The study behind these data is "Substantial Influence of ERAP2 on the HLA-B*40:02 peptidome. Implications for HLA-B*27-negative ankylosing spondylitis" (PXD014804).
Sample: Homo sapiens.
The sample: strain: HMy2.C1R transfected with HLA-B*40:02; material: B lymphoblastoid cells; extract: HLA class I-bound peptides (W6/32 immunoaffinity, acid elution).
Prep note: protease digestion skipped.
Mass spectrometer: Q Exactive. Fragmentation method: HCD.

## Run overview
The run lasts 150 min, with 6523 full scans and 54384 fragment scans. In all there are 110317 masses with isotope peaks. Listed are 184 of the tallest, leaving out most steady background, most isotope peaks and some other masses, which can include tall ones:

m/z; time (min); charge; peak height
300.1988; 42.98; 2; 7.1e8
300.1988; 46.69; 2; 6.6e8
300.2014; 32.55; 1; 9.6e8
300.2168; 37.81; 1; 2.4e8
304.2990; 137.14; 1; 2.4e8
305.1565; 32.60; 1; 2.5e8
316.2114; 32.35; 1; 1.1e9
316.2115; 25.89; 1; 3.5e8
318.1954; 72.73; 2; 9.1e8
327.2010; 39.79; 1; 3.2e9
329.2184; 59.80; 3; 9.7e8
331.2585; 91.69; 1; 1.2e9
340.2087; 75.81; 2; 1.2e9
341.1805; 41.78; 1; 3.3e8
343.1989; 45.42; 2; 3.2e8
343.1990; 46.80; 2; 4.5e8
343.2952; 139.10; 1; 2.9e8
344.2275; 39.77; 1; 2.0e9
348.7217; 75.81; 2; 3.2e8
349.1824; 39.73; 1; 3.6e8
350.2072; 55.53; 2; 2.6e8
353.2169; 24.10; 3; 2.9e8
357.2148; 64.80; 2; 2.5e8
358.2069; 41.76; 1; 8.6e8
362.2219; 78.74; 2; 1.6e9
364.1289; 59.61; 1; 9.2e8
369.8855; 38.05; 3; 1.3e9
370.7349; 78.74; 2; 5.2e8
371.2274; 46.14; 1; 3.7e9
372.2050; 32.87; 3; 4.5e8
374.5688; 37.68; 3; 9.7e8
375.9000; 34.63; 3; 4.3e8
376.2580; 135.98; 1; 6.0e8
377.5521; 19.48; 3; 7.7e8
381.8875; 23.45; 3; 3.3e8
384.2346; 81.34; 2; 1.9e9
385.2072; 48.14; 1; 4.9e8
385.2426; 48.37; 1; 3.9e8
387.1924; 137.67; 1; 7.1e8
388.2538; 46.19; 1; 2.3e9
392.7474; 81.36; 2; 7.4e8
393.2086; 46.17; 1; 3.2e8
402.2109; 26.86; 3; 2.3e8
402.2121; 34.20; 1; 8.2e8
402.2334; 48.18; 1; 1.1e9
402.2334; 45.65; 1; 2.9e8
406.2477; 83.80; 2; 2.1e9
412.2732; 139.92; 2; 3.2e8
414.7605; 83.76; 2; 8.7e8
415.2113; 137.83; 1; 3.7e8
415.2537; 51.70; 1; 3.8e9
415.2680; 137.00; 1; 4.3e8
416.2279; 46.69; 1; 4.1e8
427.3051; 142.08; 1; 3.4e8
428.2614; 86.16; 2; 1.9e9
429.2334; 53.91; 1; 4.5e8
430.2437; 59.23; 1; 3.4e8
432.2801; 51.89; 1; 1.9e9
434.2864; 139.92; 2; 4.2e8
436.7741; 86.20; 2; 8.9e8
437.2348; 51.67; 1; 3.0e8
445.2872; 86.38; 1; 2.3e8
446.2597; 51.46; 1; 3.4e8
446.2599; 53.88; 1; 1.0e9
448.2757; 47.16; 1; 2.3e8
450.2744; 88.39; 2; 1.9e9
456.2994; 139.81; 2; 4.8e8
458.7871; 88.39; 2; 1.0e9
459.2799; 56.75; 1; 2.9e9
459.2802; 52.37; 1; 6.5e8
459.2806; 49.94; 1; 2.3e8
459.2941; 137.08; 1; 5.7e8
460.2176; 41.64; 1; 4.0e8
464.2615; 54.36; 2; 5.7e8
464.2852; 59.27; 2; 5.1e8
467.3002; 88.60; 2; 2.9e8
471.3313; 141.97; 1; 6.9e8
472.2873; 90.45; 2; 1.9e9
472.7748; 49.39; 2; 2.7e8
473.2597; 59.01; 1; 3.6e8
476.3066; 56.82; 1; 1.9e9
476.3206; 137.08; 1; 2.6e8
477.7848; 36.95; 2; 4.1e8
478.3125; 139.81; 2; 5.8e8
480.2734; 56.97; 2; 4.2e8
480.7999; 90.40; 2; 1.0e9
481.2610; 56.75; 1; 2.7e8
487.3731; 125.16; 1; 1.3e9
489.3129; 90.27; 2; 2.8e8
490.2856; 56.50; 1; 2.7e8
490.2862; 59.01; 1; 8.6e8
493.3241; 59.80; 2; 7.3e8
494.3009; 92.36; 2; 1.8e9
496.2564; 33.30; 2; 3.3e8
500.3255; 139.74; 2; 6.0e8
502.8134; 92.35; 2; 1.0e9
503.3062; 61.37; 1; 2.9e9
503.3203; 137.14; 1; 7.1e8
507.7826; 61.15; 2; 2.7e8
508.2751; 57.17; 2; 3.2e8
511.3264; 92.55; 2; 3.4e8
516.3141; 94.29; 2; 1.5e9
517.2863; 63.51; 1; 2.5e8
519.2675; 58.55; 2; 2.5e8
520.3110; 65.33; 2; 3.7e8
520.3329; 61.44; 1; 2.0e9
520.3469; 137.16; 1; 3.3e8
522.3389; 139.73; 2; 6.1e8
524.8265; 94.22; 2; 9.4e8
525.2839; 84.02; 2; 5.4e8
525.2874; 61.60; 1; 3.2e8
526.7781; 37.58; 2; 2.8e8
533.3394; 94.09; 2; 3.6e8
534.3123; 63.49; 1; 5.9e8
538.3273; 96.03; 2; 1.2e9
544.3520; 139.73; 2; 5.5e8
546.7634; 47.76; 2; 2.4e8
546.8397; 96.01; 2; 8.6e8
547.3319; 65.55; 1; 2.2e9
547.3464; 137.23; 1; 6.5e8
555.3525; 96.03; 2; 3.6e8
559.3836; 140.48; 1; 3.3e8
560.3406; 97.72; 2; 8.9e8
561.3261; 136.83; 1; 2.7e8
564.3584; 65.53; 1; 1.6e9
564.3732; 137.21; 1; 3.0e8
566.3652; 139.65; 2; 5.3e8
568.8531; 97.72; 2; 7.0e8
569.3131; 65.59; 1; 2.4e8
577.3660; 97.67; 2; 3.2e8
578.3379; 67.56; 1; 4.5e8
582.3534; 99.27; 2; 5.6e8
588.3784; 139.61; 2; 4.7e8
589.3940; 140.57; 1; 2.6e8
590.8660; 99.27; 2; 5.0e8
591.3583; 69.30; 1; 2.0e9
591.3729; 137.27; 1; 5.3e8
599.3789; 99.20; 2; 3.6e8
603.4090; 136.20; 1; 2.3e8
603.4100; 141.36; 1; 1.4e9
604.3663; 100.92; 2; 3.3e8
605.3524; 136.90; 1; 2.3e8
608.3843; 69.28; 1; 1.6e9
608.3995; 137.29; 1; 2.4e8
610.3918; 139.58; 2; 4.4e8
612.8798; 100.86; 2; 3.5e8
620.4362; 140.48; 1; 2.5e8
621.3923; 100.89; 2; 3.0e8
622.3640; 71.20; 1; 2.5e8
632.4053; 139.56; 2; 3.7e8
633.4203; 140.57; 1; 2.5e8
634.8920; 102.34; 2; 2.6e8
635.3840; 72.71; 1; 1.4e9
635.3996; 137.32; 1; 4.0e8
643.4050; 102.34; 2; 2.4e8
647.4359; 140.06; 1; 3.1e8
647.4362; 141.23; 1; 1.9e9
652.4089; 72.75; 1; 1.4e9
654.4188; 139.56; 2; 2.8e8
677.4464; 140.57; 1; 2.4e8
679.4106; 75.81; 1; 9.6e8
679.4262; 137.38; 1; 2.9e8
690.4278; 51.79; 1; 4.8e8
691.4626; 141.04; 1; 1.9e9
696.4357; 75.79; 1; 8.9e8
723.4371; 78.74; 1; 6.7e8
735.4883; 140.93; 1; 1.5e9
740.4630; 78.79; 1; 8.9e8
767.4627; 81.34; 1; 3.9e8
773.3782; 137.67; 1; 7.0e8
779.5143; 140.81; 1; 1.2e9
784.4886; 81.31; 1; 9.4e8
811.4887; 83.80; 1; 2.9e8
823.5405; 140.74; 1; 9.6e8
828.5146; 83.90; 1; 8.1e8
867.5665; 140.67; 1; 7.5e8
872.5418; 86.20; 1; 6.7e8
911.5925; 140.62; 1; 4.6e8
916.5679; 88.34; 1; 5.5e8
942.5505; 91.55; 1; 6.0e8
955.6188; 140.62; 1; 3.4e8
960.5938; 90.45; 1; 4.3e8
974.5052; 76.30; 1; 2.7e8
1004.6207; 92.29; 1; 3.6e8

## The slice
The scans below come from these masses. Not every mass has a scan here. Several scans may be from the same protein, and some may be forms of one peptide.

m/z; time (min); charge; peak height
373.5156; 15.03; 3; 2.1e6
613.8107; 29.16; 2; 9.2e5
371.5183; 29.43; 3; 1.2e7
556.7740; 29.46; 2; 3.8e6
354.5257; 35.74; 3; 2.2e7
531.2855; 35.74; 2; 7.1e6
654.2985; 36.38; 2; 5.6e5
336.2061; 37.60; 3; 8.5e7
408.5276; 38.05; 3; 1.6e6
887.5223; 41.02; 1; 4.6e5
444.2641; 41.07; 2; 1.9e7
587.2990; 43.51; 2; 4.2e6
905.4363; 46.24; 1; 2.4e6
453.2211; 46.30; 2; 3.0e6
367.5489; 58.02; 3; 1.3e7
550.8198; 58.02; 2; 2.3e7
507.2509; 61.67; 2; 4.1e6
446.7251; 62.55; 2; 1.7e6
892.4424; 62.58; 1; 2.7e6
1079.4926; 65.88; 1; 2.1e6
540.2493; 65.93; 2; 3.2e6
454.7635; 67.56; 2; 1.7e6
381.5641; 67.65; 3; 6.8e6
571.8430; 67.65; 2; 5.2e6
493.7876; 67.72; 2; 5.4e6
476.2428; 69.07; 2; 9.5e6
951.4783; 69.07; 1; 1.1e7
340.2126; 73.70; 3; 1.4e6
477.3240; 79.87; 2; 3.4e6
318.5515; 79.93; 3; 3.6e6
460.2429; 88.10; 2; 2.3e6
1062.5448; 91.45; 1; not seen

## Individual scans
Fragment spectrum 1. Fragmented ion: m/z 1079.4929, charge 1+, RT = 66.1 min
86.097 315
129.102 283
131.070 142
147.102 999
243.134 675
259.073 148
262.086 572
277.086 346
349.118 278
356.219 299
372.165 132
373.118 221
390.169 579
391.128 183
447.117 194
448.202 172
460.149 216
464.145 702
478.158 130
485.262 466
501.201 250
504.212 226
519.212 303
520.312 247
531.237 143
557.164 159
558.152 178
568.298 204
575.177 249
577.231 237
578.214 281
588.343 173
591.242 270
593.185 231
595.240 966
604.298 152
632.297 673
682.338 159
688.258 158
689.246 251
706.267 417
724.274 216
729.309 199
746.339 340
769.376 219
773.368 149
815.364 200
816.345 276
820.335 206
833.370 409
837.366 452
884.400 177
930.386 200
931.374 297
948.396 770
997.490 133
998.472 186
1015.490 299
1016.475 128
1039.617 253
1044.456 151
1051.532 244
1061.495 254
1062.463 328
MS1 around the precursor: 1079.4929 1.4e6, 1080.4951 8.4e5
Peak labels: 86.097 = Imm-L/I, 243.134 = b2+, 259.073 = int. EM[Oxidation]-H2O, 262.086 = int. M[Oxidation]N, 277.086 = int. EM[Oxidation], 349.118 = int. M[Oxidation]NS, 356.219 = b3+, 373.118 = int. EM[Oxidation]N-H2O, 390.169 = int. LEM[Oxidation], 391.128 = int. EM[Oxidation]N, 448.202 = y4+, 464.145 = int. M[Oxidation]NSD, 478.158 = int. EM[Oxidation]NS, 485.262 = b4+, 504.212 = int. LEM[Oxidation]N, 519.212 = int. ELEM[Oxidation], 531.237 = y5-CH4SO+, 568.298 = b5-CH4SO+, 577.231 = y5-H2O+, 578.214 = y5-NH3+, 595.240 = y5+, 604.298 = a5+, 632.297 = b5+, 682.338 = b6-CH4SO+, 706.267 = y6-H2O+, 729.309 = b6-NH3+, 746.339 = b6+, 769.376 = b7-CH4SO+, 773.368 = y7-CH4SO+, 815.364 = b7-H2O+, 816.345 = b7-NH3+, 820.335 = y7-NH3+, 833.370 = b7+, 837.366 = y7+, 884.400 = b8-CH4SO+, 930.386 = b8-H2O+, 931.374 = b8-NH3+, 948.396 = b8+, 1015.490 = precursor-CH4SO+, 1062.463 = precursor-NH3+
Peptide: LELEM[Oxidation]NSDL
Est. probability: 0.99

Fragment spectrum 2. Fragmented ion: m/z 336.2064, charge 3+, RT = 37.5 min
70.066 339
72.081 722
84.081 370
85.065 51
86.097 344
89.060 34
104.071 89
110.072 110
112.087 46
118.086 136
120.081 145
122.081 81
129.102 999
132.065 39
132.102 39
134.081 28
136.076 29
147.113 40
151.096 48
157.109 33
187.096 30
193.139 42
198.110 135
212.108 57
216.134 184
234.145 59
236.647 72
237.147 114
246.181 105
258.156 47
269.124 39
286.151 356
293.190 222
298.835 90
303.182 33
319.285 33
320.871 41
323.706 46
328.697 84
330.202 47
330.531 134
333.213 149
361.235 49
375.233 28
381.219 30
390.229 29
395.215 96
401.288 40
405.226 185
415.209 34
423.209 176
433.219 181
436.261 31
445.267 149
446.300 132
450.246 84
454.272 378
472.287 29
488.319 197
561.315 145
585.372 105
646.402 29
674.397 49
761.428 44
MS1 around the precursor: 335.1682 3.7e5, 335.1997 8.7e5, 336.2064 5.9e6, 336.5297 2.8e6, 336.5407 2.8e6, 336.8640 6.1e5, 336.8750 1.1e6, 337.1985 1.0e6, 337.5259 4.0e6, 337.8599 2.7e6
Peak labels: 72.081 = Imm-V, 84.081 = Imm-K-NH3, 86.097 = Imm-L/I, 112.087 = Imm-R-NH3, 118.086 = y1+, 120.081 = Imm-F, 216.134 = int. SK, 246.181 = y2+, 258.156 = a2+, 269.124 = b2-NH3+, 286.151 = b2+, 328.697 = b5-H2O++, 330.202 = precursor-H2O+++, 330.531 = precursor-NH3+++, 333.213 = y3+, 361.235 = y6++, 381.219 = b6++, 405.226 = a3+, 415.209 = b3-H2O+, 433.219 = b3+, 436.261 = b7-H2O++, 445.267 = b7++, 446.300 = y4+, 561.315 = b4+, 646.402 = a5+, 674.397 = b5+, 761.428 = b6+
Peptide: REFKLSKV
Est. probability: 0.99

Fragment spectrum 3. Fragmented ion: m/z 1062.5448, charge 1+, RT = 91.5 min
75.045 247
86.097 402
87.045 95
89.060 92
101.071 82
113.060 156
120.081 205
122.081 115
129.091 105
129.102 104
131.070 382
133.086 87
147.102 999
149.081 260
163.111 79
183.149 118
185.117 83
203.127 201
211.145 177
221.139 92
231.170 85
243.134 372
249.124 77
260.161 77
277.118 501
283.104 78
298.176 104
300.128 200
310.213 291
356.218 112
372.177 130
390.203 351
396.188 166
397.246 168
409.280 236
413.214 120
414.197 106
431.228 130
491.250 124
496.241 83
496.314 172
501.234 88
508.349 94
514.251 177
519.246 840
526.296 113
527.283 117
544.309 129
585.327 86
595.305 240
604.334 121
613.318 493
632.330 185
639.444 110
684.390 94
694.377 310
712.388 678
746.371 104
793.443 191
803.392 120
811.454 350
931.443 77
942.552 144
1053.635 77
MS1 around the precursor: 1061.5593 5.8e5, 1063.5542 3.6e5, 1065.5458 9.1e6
Peak labels: 86.097 = Imm-L/I, 101.071 = Imm-Q, 120.081 = Imm-F, 249.124 = a2+, 260.161 = y2+, 277.118 = b2+, 300.128 = int. NGQ, 356.218 = int. IEI, 372.177 = int. EIE, 390.203 = b3+, 413.214 = y4-H2O+, 414.197 = y4-NH3+, 431.228 = y4+, 491.250 = a4+, 501.234 = b4-H2O+, 519.246 = b4+, 527.283 = y5-NH3+, 544.309 = y5+, 604.334 = a5+, 632.330 = b5+, 746.371 = b6+, 803.392 = b7+
Peptide: FEIEINGQL
Est. probability: 0.99

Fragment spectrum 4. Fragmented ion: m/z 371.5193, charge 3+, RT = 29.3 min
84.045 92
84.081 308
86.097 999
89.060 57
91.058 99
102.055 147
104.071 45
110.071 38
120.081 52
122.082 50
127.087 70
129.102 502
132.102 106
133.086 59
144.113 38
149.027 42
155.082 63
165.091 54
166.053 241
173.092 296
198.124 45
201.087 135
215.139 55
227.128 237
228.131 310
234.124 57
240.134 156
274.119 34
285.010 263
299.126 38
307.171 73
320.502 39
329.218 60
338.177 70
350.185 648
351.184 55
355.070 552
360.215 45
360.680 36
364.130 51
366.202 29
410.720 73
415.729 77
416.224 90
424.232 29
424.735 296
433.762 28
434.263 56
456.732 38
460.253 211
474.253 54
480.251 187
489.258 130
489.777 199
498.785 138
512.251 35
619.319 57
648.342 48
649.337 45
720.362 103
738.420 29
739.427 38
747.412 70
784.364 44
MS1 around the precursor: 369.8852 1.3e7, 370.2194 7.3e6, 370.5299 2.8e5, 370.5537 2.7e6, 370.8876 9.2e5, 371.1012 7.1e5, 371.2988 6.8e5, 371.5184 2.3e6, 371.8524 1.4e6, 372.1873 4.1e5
Peak labels: 84.045 = Imm-E-H2O, 84.081 = Imm-K-NH3, 102.055 = Imm-E, 120.081 = Imm-F, 166.053 = y1+, 173.092 = a2+, 201.087 = b2+, 350.185 = precursor-CH4SO+++, 351.184 = b6++, 424.735 = y7-CH4SO++, 456.732 = y7++, 474.253 = b8++, 512.251 = y8-H2O++, 619.319 = y5-CH4SO+, 784.364 = y6+
Peptide: AEKTDRFVM[Oxidation]
Est. probability: 0.90

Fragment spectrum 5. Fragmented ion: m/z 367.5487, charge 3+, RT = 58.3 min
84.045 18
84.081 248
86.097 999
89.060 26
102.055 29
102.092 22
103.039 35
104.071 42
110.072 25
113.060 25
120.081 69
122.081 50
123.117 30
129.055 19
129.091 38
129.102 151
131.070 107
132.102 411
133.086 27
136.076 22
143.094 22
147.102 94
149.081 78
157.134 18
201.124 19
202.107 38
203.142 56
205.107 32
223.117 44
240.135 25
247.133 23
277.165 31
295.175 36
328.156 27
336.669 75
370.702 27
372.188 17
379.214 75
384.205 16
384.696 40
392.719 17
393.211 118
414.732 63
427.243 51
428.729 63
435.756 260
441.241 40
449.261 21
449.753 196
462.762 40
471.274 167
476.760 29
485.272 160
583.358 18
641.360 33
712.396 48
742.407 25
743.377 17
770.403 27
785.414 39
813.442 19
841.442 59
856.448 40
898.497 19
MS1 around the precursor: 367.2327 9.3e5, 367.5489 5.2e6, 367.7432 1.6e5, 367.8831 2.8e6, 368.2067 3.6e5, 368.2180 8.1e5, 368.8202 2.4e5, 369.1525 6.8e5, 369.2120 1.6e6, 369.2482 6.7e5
Peak labels: 84.045 = Imm-E-H2O, 84.081 = Imm-K-NH3, 86.097 = Imm-L/I, 102.055 = Imm-E, 132.102 = y1+, 203.142 = y2+, 240.135 = b2-H2O+, 328.156 = b5-NH3++, 336.669 = b5++, 384.205 = b6-H2O++, 384.696 = b6-NH3++, 393.211 = b6++, 441.241 = b7-NH3++, 449.753 = b7++, 476.760 = b8-NH3++, 485.272 = b8++, 785.414 = b6+, 898.497 = b7+
Peptide: KEEERLIAL
Est. probability: 0.95

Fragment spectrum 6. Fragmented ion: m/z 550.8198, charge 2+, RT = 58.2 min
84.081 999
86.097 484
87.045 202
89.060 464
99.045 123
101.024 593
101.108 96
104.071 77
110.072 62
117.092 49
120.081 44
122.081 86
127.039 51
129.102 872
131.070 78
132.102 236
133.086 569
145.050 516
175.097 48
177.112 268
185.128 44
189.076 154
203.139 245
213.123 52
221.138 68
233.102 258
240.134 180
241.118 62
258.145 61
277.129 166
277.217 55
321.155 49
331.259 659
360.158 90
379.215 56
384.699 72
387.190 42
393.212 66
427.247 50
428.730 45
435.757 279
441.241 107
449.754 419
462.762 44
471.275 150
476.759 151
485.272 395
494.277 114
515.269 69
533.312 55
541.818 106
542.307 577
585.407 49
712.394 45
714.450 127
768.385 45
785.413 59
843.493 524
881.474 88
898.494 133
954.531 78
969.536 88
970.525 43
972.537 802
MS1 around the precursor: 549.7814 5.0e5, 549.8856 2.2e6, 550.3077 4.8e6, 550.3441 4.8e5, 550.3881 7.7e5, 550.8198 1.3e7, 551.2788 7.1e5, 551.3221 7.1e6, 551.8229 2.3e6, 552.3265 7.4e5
The same neutral mass as scan 5, in a different charge state and at about the same time. The peaks in common include that scan's b6+, b6++, b7+, b7++, b8++, y1+ and y2+.
Peak labels: 84.081 = Imm-K-NH3, 86.097 = Imm-L/I, 101.108 = a1+, 132.102 = y1+, 185.128 = y2-H2O+, 203.139 = y2+, 240.134 = b2-H2O+, 241.118 = b2-NH3+, 258.145 = b2+, 384.699 = b6-NH3++, 387.190 = b3+, 393.212 = b6++, 441.241 = b7-NH3++, 449.754 = b7++, 476.759 = b8-NH3++, 485.272 = b8++, 541.818 = precursor-H2O++, 542.307 = precursor-NH3++, 585.407 = y5+, 714.450 = y6+, 768.385 = b6-NH3+, 785.413 = b6+, 843.493 = y7+, 881.474 = b7-NH3+, 898.494 = b7+, 954.531 = y8-H2O+, 969.536 = b8+, 972.537 = y8+
Peptide: KEEERLIAL
Est. probability: 0.99

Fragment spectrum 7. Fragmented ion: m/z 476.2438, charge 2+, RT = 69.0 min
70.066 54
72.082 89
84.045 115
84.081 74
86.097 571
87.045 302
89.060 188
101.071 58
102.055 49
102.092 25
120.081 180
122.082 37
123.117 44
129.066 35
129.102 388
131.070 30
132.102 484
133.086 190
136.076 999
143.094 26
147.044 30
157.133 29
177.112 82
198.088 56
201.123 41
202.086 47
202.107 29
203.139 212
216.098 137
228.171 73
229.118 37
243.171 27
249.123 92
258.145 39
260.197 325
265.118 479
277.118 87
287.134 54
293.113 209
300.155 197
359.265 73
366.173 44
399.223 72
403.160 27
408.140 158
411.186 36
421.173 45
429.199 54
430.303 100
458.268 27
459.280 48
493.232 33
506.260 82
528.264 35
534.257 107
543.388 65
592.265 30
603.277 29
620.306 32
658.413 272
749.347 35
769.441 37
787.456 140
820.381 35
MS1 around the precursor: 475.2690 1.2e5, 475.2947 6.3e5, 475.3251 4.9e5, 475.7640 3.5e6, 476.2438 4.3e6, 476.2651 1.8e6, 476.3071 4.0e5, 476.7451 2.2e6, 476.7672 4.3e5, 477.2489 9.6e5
Peak labels: 84.045 = Imm-E-H2O, 86.097 = Imm-L/I, 101.071 = Imm-Q, 102.055 = Imm-E, 120.081 = Imm-F, 132.102 = y1+, 203.139 = y2+, 249.123 = a2+, 258.145 = int. SGI, 277.118 = b2+, 287.134 = int. SQA, 403.160 = b4-H2O+, 421.173 = b4+, 506.260 = a5+, 534.257 = b5+, 603.277 = b6-H2O+, 749.347 = b7+, 820.381 = b8+
Peptide: FESGISQAL
Est. probability: 0.99

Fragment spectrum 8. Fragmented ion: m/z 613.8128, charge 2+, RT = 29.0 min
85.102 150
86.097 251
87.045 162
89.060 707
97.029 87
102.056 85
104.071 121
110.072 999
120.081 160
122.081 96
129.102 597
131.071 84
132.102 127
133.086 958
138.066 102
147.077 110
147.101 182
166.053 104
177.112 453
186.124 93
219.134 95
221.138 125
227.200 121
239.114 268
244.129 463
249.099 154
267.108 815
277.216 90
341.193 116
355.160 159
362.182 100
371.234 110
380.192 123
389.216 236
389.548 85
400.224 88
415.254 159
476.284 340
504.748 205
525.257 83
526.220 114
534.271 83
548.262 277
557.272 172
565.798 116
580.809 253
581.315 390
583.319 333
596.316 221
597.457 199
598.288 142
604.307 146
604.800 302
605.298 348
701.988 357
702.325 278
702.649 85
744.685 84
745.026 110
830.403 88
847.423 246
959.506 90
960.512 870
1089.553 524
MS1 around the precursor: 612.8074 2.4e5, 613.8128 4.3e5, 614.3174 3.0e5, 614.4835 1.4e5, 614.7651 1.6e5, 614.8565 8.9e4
Peak labels: 86.097 = Imm-L/I, 102.056 = Imm-E, 110.072 = Imm-H, 132.102 = y1+, 219.134 = y2+, 239.114 = a2+, 249.099 = b2-H2O+, 267.108 = b2+, 362.182 = b3-H2O+, 380.192 = b3+, 504.748 = b8++, 548.262 = b9++, 604.800 = precursor-H2O++, 605.298 = precursor-NH3++, 830.403 = y7-NH3+, 847.423 = y7+, 960.512 = y8+, 1089.553 = y9+
Peptide: HEIQRTENSL
Est. probability: 0.98

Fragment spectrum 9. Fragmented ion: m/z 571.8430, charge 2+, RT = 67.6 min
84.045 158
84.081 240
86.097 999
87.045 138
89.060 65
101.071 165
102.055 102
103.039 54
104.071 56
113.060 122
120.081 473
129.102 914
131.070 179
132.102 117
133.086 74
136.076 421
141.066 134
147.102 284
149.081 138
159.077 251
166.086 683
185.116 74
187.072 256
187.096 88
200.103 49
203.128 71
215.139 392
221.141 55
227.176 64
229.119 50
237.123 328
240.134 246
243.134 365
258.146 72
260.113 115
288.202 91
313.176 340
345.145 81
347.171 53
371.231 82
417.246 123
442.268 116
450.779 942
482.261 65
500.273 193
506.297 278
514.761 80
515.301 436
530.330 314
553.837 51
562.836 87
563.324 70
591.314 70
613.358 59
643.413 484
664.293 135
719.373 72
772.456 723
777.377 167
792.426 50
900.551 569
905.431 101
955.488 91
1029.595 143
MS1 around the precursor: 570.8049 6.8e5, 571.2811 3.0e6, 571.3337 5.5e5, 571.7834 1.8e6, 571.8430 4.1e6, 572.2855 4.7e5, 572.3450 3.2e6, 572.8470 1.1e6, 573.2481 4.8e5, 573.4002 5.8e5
Peak labels: 84.045 = Imm-E-H2O, 84.081 = Imm-K-NH3, 86.097 = Imm-L/I, 102.055 = Imm-E, 132.102 = y1+, 215.139 = a2+, 227.176 = int. LL, 240.134 = int. EK-H2O, 243.134 = b2+, 258.146 = int. EK, 288.202 = y2+, 371.231 = b3+, 417.246 = y3+, 442.268 = y7-NH3++, 450.779 = y7++, 482.261 = b4-H2O+, 500.273 = b4+, 506.297 = b8++, 515.301 = y8++, 530.330 = y4+, 562.836 = precursor-H2O++, 563.324 = precursor-NH3++, 613.358 = b5+, 643.413 = y5+, 772.456 = y6+, 900.551 = y7+, 1029.595 = y8+
Peptide: IEKELLERL
Est. probability: 0.99
Another precursor seems to contribute: GEYDKAIQAF/2 at m/z 571.28, with 166.086 = y1+, 187.072 = b2+, 237.123 = y2+, 664.293 = b6+, 777.377 = b7+, 792.426 = y7+, 905.431 = b8+, 955.488 = y8+

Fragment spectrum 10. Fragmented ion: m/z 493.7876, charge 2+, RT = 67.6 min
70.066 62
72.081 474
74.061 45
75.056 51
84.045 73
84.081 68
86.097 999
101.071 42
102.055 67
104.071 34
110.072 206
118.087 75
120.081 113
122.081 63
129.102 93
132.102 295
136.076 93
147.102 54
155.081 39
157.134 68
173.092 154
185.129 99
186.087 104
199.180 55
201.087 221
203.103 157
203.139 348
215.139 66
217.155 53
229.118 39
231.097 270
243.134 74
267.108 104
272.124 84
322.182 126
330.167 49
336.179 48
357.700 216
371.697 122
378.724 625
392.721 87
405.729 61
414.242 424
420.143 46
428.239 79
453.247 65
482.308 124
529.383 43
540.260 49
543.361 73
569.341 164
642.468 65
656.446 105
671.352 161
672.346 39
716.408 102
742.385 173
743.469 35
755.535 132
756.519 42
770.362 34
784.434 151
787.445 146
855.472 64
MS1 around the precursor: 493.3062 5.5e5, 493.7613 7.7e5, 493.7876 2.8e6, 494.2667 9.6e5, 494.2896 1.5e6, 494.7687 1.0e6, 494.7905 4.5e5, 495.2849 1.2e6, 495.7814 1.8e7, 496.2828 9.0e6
Peak labels: 84.045 = Imm-E-H2O, 84.081 = Imm-K-NH3, 86.097 = Imm-L/I, 102.055 = Imm-E, 110.072 = Imm-H, 132.102 = y1+, 136.076 = Imm-Y, 185.129 = y2-H2O+, 203.139 = y2+, 267.108 = b2+, 336.179 = b5++, 392.721 = b6++, 428.239 = b7++, 540.260 = b4-H2O+, 671.352 = b5+, 784.434 = b6+, 855.472 = b7+
Peptide: HEKYLIAL
Est. probability: 0.95

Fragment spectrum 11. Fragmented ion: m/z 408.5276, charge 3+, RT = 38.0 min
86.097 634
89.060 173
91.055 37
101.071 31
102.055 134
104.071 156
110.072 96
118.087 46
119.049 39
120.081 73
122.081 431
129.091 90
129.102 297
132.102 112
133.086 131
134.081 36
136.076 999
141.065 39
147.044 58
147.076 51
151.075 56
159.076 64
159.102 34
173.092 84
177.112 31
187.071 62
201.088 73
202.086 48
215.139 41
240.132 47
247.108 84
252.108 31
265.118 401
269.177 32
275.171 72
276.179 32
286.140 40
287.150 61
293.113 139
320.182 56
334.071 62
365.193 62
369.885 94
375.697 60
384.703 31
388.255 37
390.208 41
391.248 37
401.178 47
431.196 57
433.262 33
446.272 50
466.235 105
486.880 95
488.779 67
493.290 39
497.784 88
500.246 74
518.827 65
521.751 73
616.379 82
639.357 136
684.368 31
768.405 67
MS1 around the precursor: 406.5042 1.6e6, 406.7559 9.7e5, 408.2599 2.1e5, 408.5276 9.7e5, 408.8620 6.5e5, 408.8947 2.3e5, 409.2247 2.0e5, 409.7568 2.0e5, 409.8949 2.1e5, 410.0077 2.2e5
Peak labels: 86.097 = Imm-L/I, 102.055 = Imm-E, 110.072 = Imm-H, 136.076 = Imm-Y, 147.076 = y2+, 159.076 = int. EG-CO, 187.071 = int. EG, 252.108 = int. GGH, 265.118 = a2+, 275.171 = y3+, 293.113 = b2+, 320.182 = y7++, 365.193 = int. GGHI, 375.697 = y8-H2O++, 384.703 = y8++, 388.255 = y4+, 466.235 = y9++, 521.751 = y10-H2O++, 639.357 = y7+, 768.405 = y8+
Peptide: YEYEGGHIKGA
Est. probability: 0.99

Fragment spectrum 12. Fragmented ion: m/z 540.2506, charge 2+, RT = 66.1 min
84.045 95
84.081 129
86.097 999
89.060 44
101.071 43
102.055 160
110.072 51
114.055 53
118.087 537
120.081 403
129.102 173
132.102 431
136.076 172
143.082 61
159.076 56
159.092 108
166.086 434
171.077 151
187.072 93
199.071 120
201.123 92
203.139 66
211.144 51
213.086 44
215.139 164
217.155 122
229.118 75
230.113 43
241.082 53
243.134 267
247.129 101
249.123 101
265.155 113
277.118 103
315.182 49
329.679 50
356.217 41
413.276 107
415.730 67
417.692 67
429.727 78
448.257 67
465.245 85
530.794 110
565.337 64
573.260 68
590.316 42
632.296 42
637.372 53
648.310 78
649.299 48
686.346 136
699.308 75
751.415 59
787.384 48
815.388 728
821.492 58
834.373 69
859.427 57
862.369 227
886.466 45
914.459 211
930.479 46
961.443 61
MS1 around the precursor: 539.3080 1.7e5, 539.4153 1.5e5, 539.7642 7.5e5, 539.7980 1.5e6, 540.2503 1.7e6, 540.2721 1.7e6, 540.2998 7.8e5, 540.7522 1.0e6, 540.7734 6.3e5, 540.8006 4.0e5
The same neutral mass as scan 1, in a different charge state and at about the same time. The peaks in common include scan 1's b2+, b3+ and b5+.
Peak labels: 84.045 = Imm-E-H2O, 86.097 = Imm-L/I, 102.055 = Imm-E, 132.102 = y1+, 215.139 = a2+, 229.118 = y2-H2O+, 243.134 = b2+, 247.129 = y2+, 356.217 = b3+, 632.296 = b5+
Peptide: LELEM[Oxidation]NSDL
Est. probability: 0.99
Another precursor seems to contribute: SEREAIEVF/2 at m/z 540.27, with 166.086 = y1+, 265.155 = y2+, 573.260 = b5+, 686.346 = b6+, 815.388 = b7+, 914.459 = b8+

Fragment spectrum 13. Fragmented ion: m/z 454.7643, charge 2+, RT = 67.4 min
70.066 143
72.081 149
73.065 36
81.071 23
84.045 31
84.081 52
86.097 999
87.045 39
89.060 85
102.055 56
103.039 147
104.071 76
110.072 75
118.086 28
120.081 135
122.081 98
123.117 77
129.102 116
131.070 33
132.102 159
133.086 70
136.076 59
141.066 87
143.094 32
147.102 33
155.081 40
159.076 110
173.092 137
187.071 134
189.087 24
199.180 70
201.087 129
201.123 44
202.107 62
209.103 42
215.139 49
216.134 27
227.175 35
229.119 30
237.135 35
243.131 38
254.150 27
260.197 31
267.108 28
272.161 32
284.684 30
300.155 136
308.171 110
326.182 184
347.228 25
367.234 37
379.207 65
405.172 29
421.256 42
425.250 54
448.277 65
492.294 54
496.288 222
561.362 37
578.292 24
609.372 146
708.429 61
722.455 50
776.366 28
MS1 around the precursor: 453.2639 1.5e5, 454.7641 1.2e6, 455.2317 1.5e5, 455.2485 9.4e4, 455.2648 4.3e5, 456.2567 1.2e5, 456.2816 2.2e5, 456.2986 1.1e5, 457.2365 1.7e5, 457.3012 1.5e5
Peak labels: 72.081 = Imm-V, 86.097 = Imm-L/I, 110.072 = Imm-H, 118.086 = y1+, 159.076 = a2+, 187.071 = b2+, 199.180 = int. LL-CO, 201.123 = int. DL-CO, 209.103 = int. HA, 227.175 = int. LL, 229.119 = int. DL, 237.135 = int. VH, 272.161 = a3+, 300.155 = b3+, 308.171 = y3-H2O+, 326.182 = y3+, 379.207 = int. AVHA, 421.256 = int. LAVH, 425.250 = y4+, 496.288 = y5+, 609.372 = y6+, 722.455 = y7+
Peptide: ADLLAVHAV
Est. probability: 0.99

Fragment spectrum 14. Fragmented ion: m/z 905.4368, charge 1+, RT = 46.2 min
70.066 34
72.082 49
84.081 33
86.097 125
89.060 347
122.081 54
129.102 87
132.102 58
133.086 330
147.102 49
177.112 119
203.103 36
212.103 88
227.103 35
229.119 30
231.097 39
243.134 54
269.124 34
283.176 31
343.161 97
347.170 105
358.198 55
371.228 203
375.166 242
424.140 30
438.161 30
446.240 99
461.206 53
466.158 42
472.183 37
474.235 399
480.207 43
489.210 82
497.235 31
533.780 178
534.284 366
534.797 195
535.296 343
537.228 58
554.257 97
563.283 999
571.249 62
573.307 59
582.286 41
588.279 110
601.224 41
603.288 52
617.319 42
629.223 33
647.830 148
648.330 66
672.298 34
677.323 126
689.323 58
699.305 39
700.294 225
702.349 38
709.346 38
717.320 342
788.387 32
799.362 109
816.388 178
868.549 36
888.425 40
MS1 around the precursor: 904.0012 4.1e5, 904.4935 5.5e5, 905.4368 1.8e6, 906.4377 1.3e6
Peak labels: 70.066 = Imm-P, 72.082 = Imm-V, 212.103 = int. PGG, 229.119 = b2+, 269.124 = int. NPG, 343.161 = b3+, 375.166 = int. PGGY, 474.235 = int. PGGYV, 480.207 = b5-NH3+, 497.235 = b5+, 537.228 = b6-NH3+, 554.257 = b6+, 563.283 = y6+, 677.323 = y7+, 689.323 = a7+, 699.305 = b7-H2O+, 700.294 = b7-NH3+, 717.320 = b7+, 799.362 = b8-NH3+, 816.388 = b8+
Peptide: VENPGGYVA
Est. probability: 0.99

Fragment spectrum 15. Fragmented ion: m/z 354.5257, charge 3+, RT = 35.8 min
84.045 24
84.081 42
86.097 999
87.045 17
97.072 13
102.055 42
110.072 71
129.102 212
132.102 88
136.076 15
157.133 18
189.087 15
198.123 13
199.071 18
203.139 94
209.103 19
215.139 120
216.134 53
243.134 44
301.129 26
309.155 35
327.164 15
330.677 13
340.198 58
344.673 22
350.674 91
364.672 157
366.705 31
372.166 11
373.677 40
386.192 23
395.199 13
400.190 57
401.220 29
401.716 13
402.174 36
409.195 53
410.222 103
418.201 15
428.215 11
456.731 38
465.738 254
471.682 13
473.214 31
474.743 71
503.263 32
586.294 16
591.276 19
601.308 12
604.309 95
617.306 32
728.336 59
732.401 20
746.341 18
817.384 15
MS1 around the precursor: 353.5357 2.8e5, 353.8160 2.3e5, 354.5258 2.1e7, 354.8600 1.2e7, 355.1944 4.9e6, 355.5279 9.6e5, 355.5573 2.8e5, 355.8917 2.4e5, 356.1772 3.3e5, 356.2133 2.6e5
Peak labels: 84.045 = Imm-E-H2O, 84.081 = Imm-K-NH3, 86.097 = Imm-L/I, 102.055 = Imm-E, 110.072 = Imm-H, 132.102 = y1+, 136.076 = Imm-Y, 198.123 = int. SK-H2O, 203.139 = y2+, 209.103 = int. HA, 215.139 = a2+, 216.134 = int. SK, 243.134 = b2+, 301.129 = int. YH, 340.198 = y3+, 366.705 = y6++, 372.166 = int. YHA, 401.220 = y7-H2O++, 402.174 = int. TYH, 410.222 = y7++, 456.731 = b8-H2O++, 465.738 = b8++, 473.214 = int. TYHA, 474.743 = y8++, 503.263 = y4+, 586.294 = y5-H2O+, 604.309 = y5+, 732.401 = y6+
Peptide: LESKTYHAL
Est. probability: 0.99

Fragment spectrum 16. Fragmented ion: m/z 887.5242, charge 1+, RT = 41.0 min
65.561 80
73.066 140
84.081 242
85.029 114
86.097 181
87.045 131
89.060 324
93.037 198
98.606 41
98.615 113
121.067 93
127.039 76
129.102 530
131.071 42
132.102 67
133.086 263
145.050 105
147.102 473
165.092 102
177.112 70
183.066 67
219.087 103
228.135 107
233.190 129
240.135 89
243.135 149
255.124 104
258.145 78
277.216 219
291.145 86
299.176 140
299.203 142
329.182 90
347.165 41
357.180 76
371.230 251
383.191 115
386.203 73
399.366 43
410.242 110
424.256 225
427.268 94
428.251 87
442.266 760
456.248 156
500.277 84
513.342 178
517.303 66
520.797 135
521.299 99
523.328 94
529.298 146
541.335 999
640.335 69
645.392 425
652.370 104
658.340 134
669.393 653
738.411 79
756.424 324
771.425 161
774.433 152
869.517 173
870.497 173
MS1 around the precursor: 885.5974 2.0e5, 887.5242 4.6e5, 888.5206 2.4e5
Peak labels: 84.081 = Imm-K-NH3, 86.097 = Imm-L/I, 132.102 = y1+, 228.135 = int. VQ, 240.135 = int. EK-H2O, 243.135 = b2+, 258.145 = int. EK, 329.182 = y3-H2O+, 371.230 = b3+, 386.203 = int. AVQS, 424.256 = b4-H2O+, 427.268 = int. KAVQ, 428.251 = y4-H2O+, 442.266 = b4+, 500.277 = y5-NH3+, 513.342 = a5+, 517.303 = y5+, 523.328 = b5-H2O+, 541.335 = b5+, 645.392 = y6+, 652.370 = b6-NH3+, 669.393 = b6+, 738.411 = b7-H2O+, 756.424 = b7+, 774.433 = y7+, 869.517 = precursor-H2O+, 870.497 = precursor-NH3+
Peptide: IEKAVQSL
Est. probability: 0.99

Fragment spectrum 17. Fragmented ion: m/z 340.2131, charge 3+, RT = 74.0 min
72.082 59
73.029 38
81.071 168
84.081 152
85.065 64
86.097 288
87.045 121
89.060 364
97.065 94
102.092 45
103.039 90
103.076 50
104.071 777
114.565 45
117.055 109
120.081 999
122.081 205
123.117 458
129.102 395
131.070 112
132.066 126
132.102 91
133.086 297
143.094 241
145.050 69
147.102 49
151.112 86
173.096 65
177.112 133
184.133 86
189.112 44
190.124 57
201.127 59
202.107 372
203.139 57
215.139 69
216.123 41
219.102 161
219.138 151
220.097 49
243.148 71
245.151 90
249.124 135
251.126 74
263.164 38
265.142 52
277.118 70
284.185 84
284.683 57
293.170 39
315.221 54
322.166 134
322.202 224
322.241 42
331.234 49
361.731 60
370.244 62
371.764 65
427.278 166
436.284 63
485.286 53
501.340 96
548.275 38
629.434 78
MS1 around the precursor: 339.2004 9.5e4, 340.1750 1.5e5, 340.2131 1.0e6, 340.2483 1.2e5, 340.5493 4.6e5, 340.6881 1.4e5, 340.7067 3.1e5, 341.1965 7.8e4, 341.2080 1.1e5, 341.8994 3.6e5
Peak labels: 84.081 = Imm-K-NH3, 86.097 = Imm-L/I, 120.081 = Imm-F, 132.102 = y1+, 203.139 = y2+, 249.124 = a2+, 277.118 = b2+, 315.221 = y6++, 331.234 = y3+, 370.244 = int. GLKA, 371.764 = y7++, 427.278 = y8-H2O++, 436.284 = y8++, 501.340 = y5+, 629.434 = y6+
Peptide: FELKGLKAL
Est. probability: 0.90

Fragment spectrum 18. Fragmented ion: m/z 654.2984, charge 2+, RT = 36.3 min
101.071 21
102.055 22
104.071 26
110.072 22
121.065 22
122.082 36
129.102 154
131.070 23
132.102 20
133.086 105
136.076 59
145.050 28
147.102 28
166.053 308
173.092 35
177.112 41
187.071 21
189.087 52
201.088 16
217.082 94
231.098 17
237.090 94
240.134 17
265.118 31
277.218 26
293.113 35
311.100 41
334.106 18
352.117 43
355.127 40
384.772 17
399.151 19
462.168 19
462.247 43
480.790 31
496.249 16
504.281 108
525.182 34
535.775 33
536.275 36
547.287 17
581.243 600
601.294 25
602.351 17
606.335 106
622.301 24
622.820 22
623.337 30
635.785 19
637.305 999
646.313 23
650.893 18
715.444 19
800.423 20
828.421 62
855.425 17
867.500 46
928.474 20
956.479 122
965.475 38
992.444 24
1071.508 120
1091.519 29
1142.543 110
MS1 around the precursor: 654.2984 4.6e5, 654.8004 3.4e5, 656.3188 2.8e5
Peak labels: 101.071 = Imm-Q, 102.055 = Imm-E, 166.053 = y1+, 173.092 = y2-CH4SO+, 189.087 = a2+, 217.082 = b2+, 237.090 = y2+, 334.106 = y3-H2O+, 352.117 = y3+, 462.168 = y4-H2O+, 601.294 = b5+, 622.301 = precursor-CH4SO++, 800.423 = a7+, 828.421 = b7+, 956.479 = b8+, 992.444 = y8+, 1071.508 = b9+, 1091.519 = y9+, 1142.543 = b10+
Peptide: SEVERNLQDAM[Oxidation]
Est. probability: 0.99

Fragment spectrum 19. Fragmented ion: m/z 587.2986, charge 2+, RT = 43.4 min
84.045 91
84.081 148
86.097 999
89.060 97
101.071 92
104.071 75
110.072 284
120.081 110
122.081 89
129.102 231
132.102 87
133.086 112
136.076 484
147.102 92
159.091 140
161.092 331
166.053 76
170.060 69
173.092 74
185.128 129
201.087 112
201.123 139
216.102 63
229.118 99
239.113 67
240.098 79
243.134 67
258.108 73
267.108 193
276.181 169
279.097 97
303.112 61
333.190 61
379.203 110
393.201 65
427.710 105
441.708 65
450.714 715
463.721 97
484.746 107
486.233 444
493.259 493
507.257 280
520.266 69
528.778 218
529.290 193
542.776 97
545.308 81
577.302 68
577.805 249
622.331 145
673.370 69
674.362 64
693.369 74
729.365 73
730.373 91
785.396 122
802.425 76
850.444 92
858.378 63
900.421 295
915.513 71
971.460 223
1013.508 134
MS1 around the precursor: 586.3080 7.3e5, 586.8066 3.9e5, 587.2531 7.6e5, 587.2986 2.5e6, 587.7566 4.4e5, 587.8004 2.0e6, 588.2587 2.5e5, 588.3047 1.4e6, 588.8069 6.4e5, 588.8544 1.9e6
Peak labels: 84.045 = Imm-E-H2O, 84.081 = Imm-K-NH3, 86.097 = Imm-L/I, 101.071 = Imm-Q, 110.072 = Imm-H, 136.076 = Imm-Y, 161.092 = y2+, 185.128 = int. IA, 201.123 = int. DI-CO, 229.118 = int. DI, 239.113 = a2+, 267.108 = b2+, 279.097 = int. YD, 393.201 = b6++, 441.708 = b7-H2O++, 450.714 = b7++, 507.257 = b8++, 542.776 = b9++, 622.331 = b5+, 785.396 = b6+, 900.421 = b7+, 1013.508 = b8+
Peptide: HEKQVYDIAA
Est. probability: 0.99

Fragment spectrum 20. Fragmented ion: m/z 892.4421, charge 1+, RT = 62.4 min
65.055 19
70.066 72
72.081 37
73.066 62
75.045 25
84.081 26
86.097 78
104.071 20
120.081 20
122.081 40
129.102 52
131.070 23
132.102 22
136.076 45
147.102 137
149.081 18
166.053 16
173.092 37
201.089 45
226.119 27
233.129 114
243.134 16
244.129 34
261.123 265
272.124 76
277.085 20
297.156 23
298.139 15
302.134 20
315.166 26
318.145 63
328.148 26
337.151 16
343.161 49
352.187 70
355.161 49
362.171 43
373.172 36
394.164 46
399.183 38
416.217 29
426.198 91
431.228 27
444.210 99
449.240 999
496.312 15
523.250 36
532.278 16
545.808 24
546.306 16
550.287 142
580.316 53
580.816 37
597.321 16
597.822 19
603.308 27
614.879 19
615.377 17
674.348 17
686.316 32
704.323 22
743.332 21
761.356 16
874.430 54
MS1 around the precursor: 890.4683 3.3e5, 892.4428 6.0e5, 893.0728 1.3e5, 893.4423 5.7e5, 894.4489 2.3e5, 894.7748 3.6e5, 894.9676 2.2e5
Peak labels: 70.066 = Imm-P, 86.097 = Imm-L/I, 132.102 = y1+, 136.076 = Imm-Y, 173.092 = a2+, 201.089 = b2+, 233.129 = int. PY-CO, 244.129 = a3+, 261.123 = int. PY, 272.124 = b3+, 315.166 = a4+, 318.145 = int. PYG, 343.161 = b4+, 352.187 = y3+, 362.171 = int. TPY, 373.172 = int. EAAT, 416.217 = a5+, 426.198 = b5-H2O+, 431.228 = y4-H2O+, 444.210 = b5+, 449.240 = y4+, 523.250 = b6-H2O+, 532.278 = y5-H2O+, 550.287 = y5+, 603.308 = y6-H2O+, 674.348 = y7-H2O+, 686.316 = b7-H2O+, 704.323 = b7+, 743.332 = b8-H2O+, 874.430 = precursor-H2O+
Peptide: AEAATPYGI
Est. probability: 0.99

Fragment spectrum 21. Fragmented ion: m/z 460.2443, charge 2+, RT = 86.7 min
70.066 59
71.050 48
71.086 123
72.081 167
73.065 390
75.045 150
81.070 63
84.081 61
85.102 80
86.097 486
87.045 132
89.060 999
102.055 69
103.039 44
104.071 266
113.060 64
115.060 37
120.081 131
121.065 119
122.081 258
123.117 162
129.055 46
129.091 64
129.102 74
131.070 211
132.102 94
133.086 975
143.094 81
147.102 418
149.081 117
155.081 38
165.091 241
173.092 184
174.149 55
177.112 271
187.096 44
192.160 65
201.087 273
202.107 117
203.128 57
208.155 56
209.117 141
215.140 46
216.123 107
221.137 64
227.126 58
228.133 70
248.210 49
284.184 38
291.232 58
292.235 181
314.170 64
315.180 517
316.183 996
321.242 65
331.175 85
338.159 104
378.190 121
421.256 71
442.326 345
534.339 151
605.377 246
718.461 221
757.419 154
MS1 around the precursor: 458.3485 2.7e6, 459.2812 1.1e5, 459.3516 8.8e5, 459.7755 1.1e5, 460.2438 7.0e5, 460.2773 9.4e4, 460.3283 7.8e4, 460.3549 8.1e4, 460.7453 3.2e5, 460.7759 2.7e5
Peak labels: -
Peptide: no peptide assigned
A peptide near this m/z would explain some peaks: AELAIFRV/2 at m/z 459.77, with 201.087 = b2+, 314.170 = b3+, 421.256 = y3+, 534.339 = y4+, 605.377 = y5+, 718.461 = y6+

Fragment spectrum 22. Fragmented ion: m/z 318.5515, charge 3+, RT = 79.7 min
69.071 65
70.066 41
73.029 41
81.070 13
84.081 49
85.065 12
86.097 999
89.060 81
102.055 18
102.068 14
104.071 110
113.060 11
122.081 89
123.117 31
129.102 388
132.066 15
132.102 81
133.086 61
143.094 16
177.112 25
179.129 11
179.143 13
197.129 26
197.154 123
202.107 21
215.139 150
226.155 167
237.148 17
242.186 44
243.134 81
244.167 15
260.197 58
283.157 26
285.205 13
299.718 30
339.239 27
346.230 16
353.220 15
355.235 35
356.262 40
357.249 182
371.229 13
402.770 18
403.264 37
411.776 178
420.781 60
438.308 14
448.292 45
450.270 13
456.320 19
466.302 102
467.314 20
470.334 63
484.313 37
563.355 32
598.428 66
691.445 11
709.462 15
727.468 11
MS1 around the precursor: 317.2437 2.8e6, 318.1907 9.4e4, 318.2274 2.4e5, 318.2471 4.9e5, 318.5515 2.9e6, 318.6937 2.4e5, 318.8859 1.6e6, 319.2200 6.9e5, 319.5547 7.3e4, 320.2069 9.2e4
Peak labels: 70.066 = Imm-P, 84.081 = Imm-K-NH3, 86.097 = Imm-L/I, 102.055 = Imm-E, 132.102 = y1+, 179.129 = y3++, 215.139 = a2+, 226.155 = int. PK, 242.186 = y2-H2O+, 243.134 = b2+, 260.197 = y2+, 299.718 = y5++, 339.239 = y3-H2O+, 353.220 = int. EIK-H2O, 356.262 = y6++, 357.249 = y3+, 371.229 = int. EIK, 402.770 = b7-H2O++, 403.264 = b7-NH3++, 411.776 = b7++, 420.781 = y7++, 456.320 = a4+, 466.302 = b4-H2O+, 470.334 = y4+, 484.313 = b4+, 598.428 = y5+
Peptide: IEIKLPKL
Est. probability: 0.99

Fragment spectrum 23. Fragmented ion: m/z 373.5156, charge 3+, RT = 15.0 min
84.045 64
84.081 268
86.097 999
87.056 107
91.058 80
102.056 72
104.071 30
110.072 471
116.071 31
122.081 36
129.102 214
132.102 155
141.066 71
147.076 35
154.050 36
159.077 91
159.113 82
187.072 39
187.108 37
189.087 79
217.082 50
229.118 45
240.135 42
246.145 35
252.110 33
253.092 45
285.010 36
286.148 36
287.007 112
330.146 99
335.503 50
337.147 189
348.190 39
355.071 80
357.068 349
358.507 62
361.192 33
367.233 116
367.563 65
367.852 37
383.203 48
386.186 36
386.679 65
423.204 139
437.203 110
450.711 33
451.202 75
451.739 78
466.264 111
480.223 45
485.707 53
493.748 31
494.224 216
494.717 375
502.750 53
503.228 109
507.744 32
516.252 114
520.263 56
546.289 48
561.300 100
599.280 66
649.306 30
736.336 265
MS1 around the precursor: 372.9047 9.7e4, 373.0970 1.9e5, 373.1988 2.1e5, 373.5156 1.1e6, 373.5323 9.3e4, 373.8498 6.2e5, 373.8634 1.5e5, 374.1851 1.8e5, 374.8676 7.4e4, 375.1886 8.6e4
Peak labels: 84.045 = Imm-E-H2O, 86.097 = Imm-L/I, 87.056 = Imm-N, 102.056 = Imm-E, 110.072 = Imm-H, 132.102 = y1+, 189.087 = a2+, 217.082 = b2+, 229.118 = y2-NH3+, 246.145 = y2+, 252.110 = int. HN, 383.203 = y3+, 437.203 = b7++, 451.739 = y7++, 485.707 = b8-NH3++, 494.224 = b8++, 507.744 = y8-NH3++, 516.252 = y8++, 520.263 = y4+, 599.280 = b5+, 649.306 = y5+, 736.336 = b6+
Peptide: SERPEHHNL
Est. probability: 0.99

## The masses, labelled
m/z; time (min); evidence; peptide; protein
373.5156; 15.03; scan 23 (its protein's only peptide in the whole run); SERPEHHNL; ZSWIM8 (rests on one peptide)
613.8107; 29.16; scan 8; HEIQRTENSL; KDM2B
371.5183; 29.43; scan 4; AEKTDRFVM[Oxidation]; TFRC
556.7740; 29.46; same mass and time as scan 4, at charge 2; AEKTDRFVM[Oxidation]; TFRC
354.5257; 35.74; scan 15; LESKTYHAL; PSMD11
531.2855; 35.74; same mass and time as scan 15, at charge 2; LESKTYHAL; PSMD11
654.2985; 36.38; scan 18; SEVERNLQDAM[Oxidation]; CCT3
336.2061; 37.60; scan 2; REFKLSKV; TFRC
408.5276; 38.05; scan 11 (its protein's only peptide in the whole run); YEYEGGHIKGA; CDC25A (rests on one peptide)
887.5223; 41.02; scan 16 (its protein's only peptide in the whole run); IEKAVQSL; ARPC5 (rests on one peptide)
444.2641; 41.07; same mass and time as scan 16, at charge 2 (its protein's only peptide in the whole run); IEKAVQSL; ARPC5 (rests on one peptide)
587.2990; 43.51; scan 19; HEKQVYDIAA; AGPS
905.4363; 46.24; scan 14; VENPGGYVA; TFRC
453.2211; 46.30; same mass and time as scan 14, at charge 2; VENPGGYVA; TFRC
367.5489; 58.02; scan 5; KEEERLIAL; SYNJ2
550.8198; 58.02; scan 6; KEEERLIAL; SYNJ2
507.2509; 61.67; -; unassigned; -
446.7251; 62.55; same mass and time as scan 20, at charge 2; AEAATPYGI; SF3B1
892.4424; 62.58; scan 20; AEAATPYGI; SF3B1
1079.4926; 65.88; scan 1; LELEM[Oxidation]NSDL; RPS7
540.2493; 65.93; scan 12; LELEM[Oxidation]NSDL; RPS7
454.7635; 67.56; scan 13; ADLLAVHAV; BOD1L1
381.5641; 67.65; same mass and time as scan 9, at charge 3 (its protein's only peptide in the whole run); IEKELLERL; MAK16 (rests on one peptide)
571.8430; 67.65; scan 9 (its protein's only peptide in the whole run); IEKELLERL; MAK16 (rests on one peptide)
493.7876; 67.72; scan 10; HEKYLIAL; UBR3
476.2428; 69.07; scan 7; FESGISQAL; RPS7
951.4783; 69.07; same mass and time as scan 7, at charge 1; FESGISQAL; RPS7
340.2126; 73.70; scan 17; FELKGLKAL; KDM2B
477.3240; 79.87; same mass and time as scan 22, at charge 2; IEIKLPKL; DNMT1
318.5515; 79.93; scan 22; IEIKLPKL; DNMT1
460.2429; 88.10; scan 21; unassigned; -
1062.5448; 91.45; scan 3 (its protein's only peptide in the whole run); FEIEINGQL; MIEN1 (rests on one peptide)

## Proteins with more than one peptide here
- Scans 1, 7 and 12: 2 peptides of Small ribosomal subunit protein eS7 (RPS7, P62081). These scans cover residues 19-36 of its 194 residues.
- Scans 2, 4 and 14: 3 peptides of Transferrin receptor protein 1 (TFRC, P02786). These scans cover residues 174-181, 213-221 and 663-671 of its 760 residues.
- Scans 8 and 17: 2 peptides of Lysine-specific demethylase 2B (KDM2B, Q8NHM5). These scans cover residues 512-520 and 956-965 of its 1336 residues.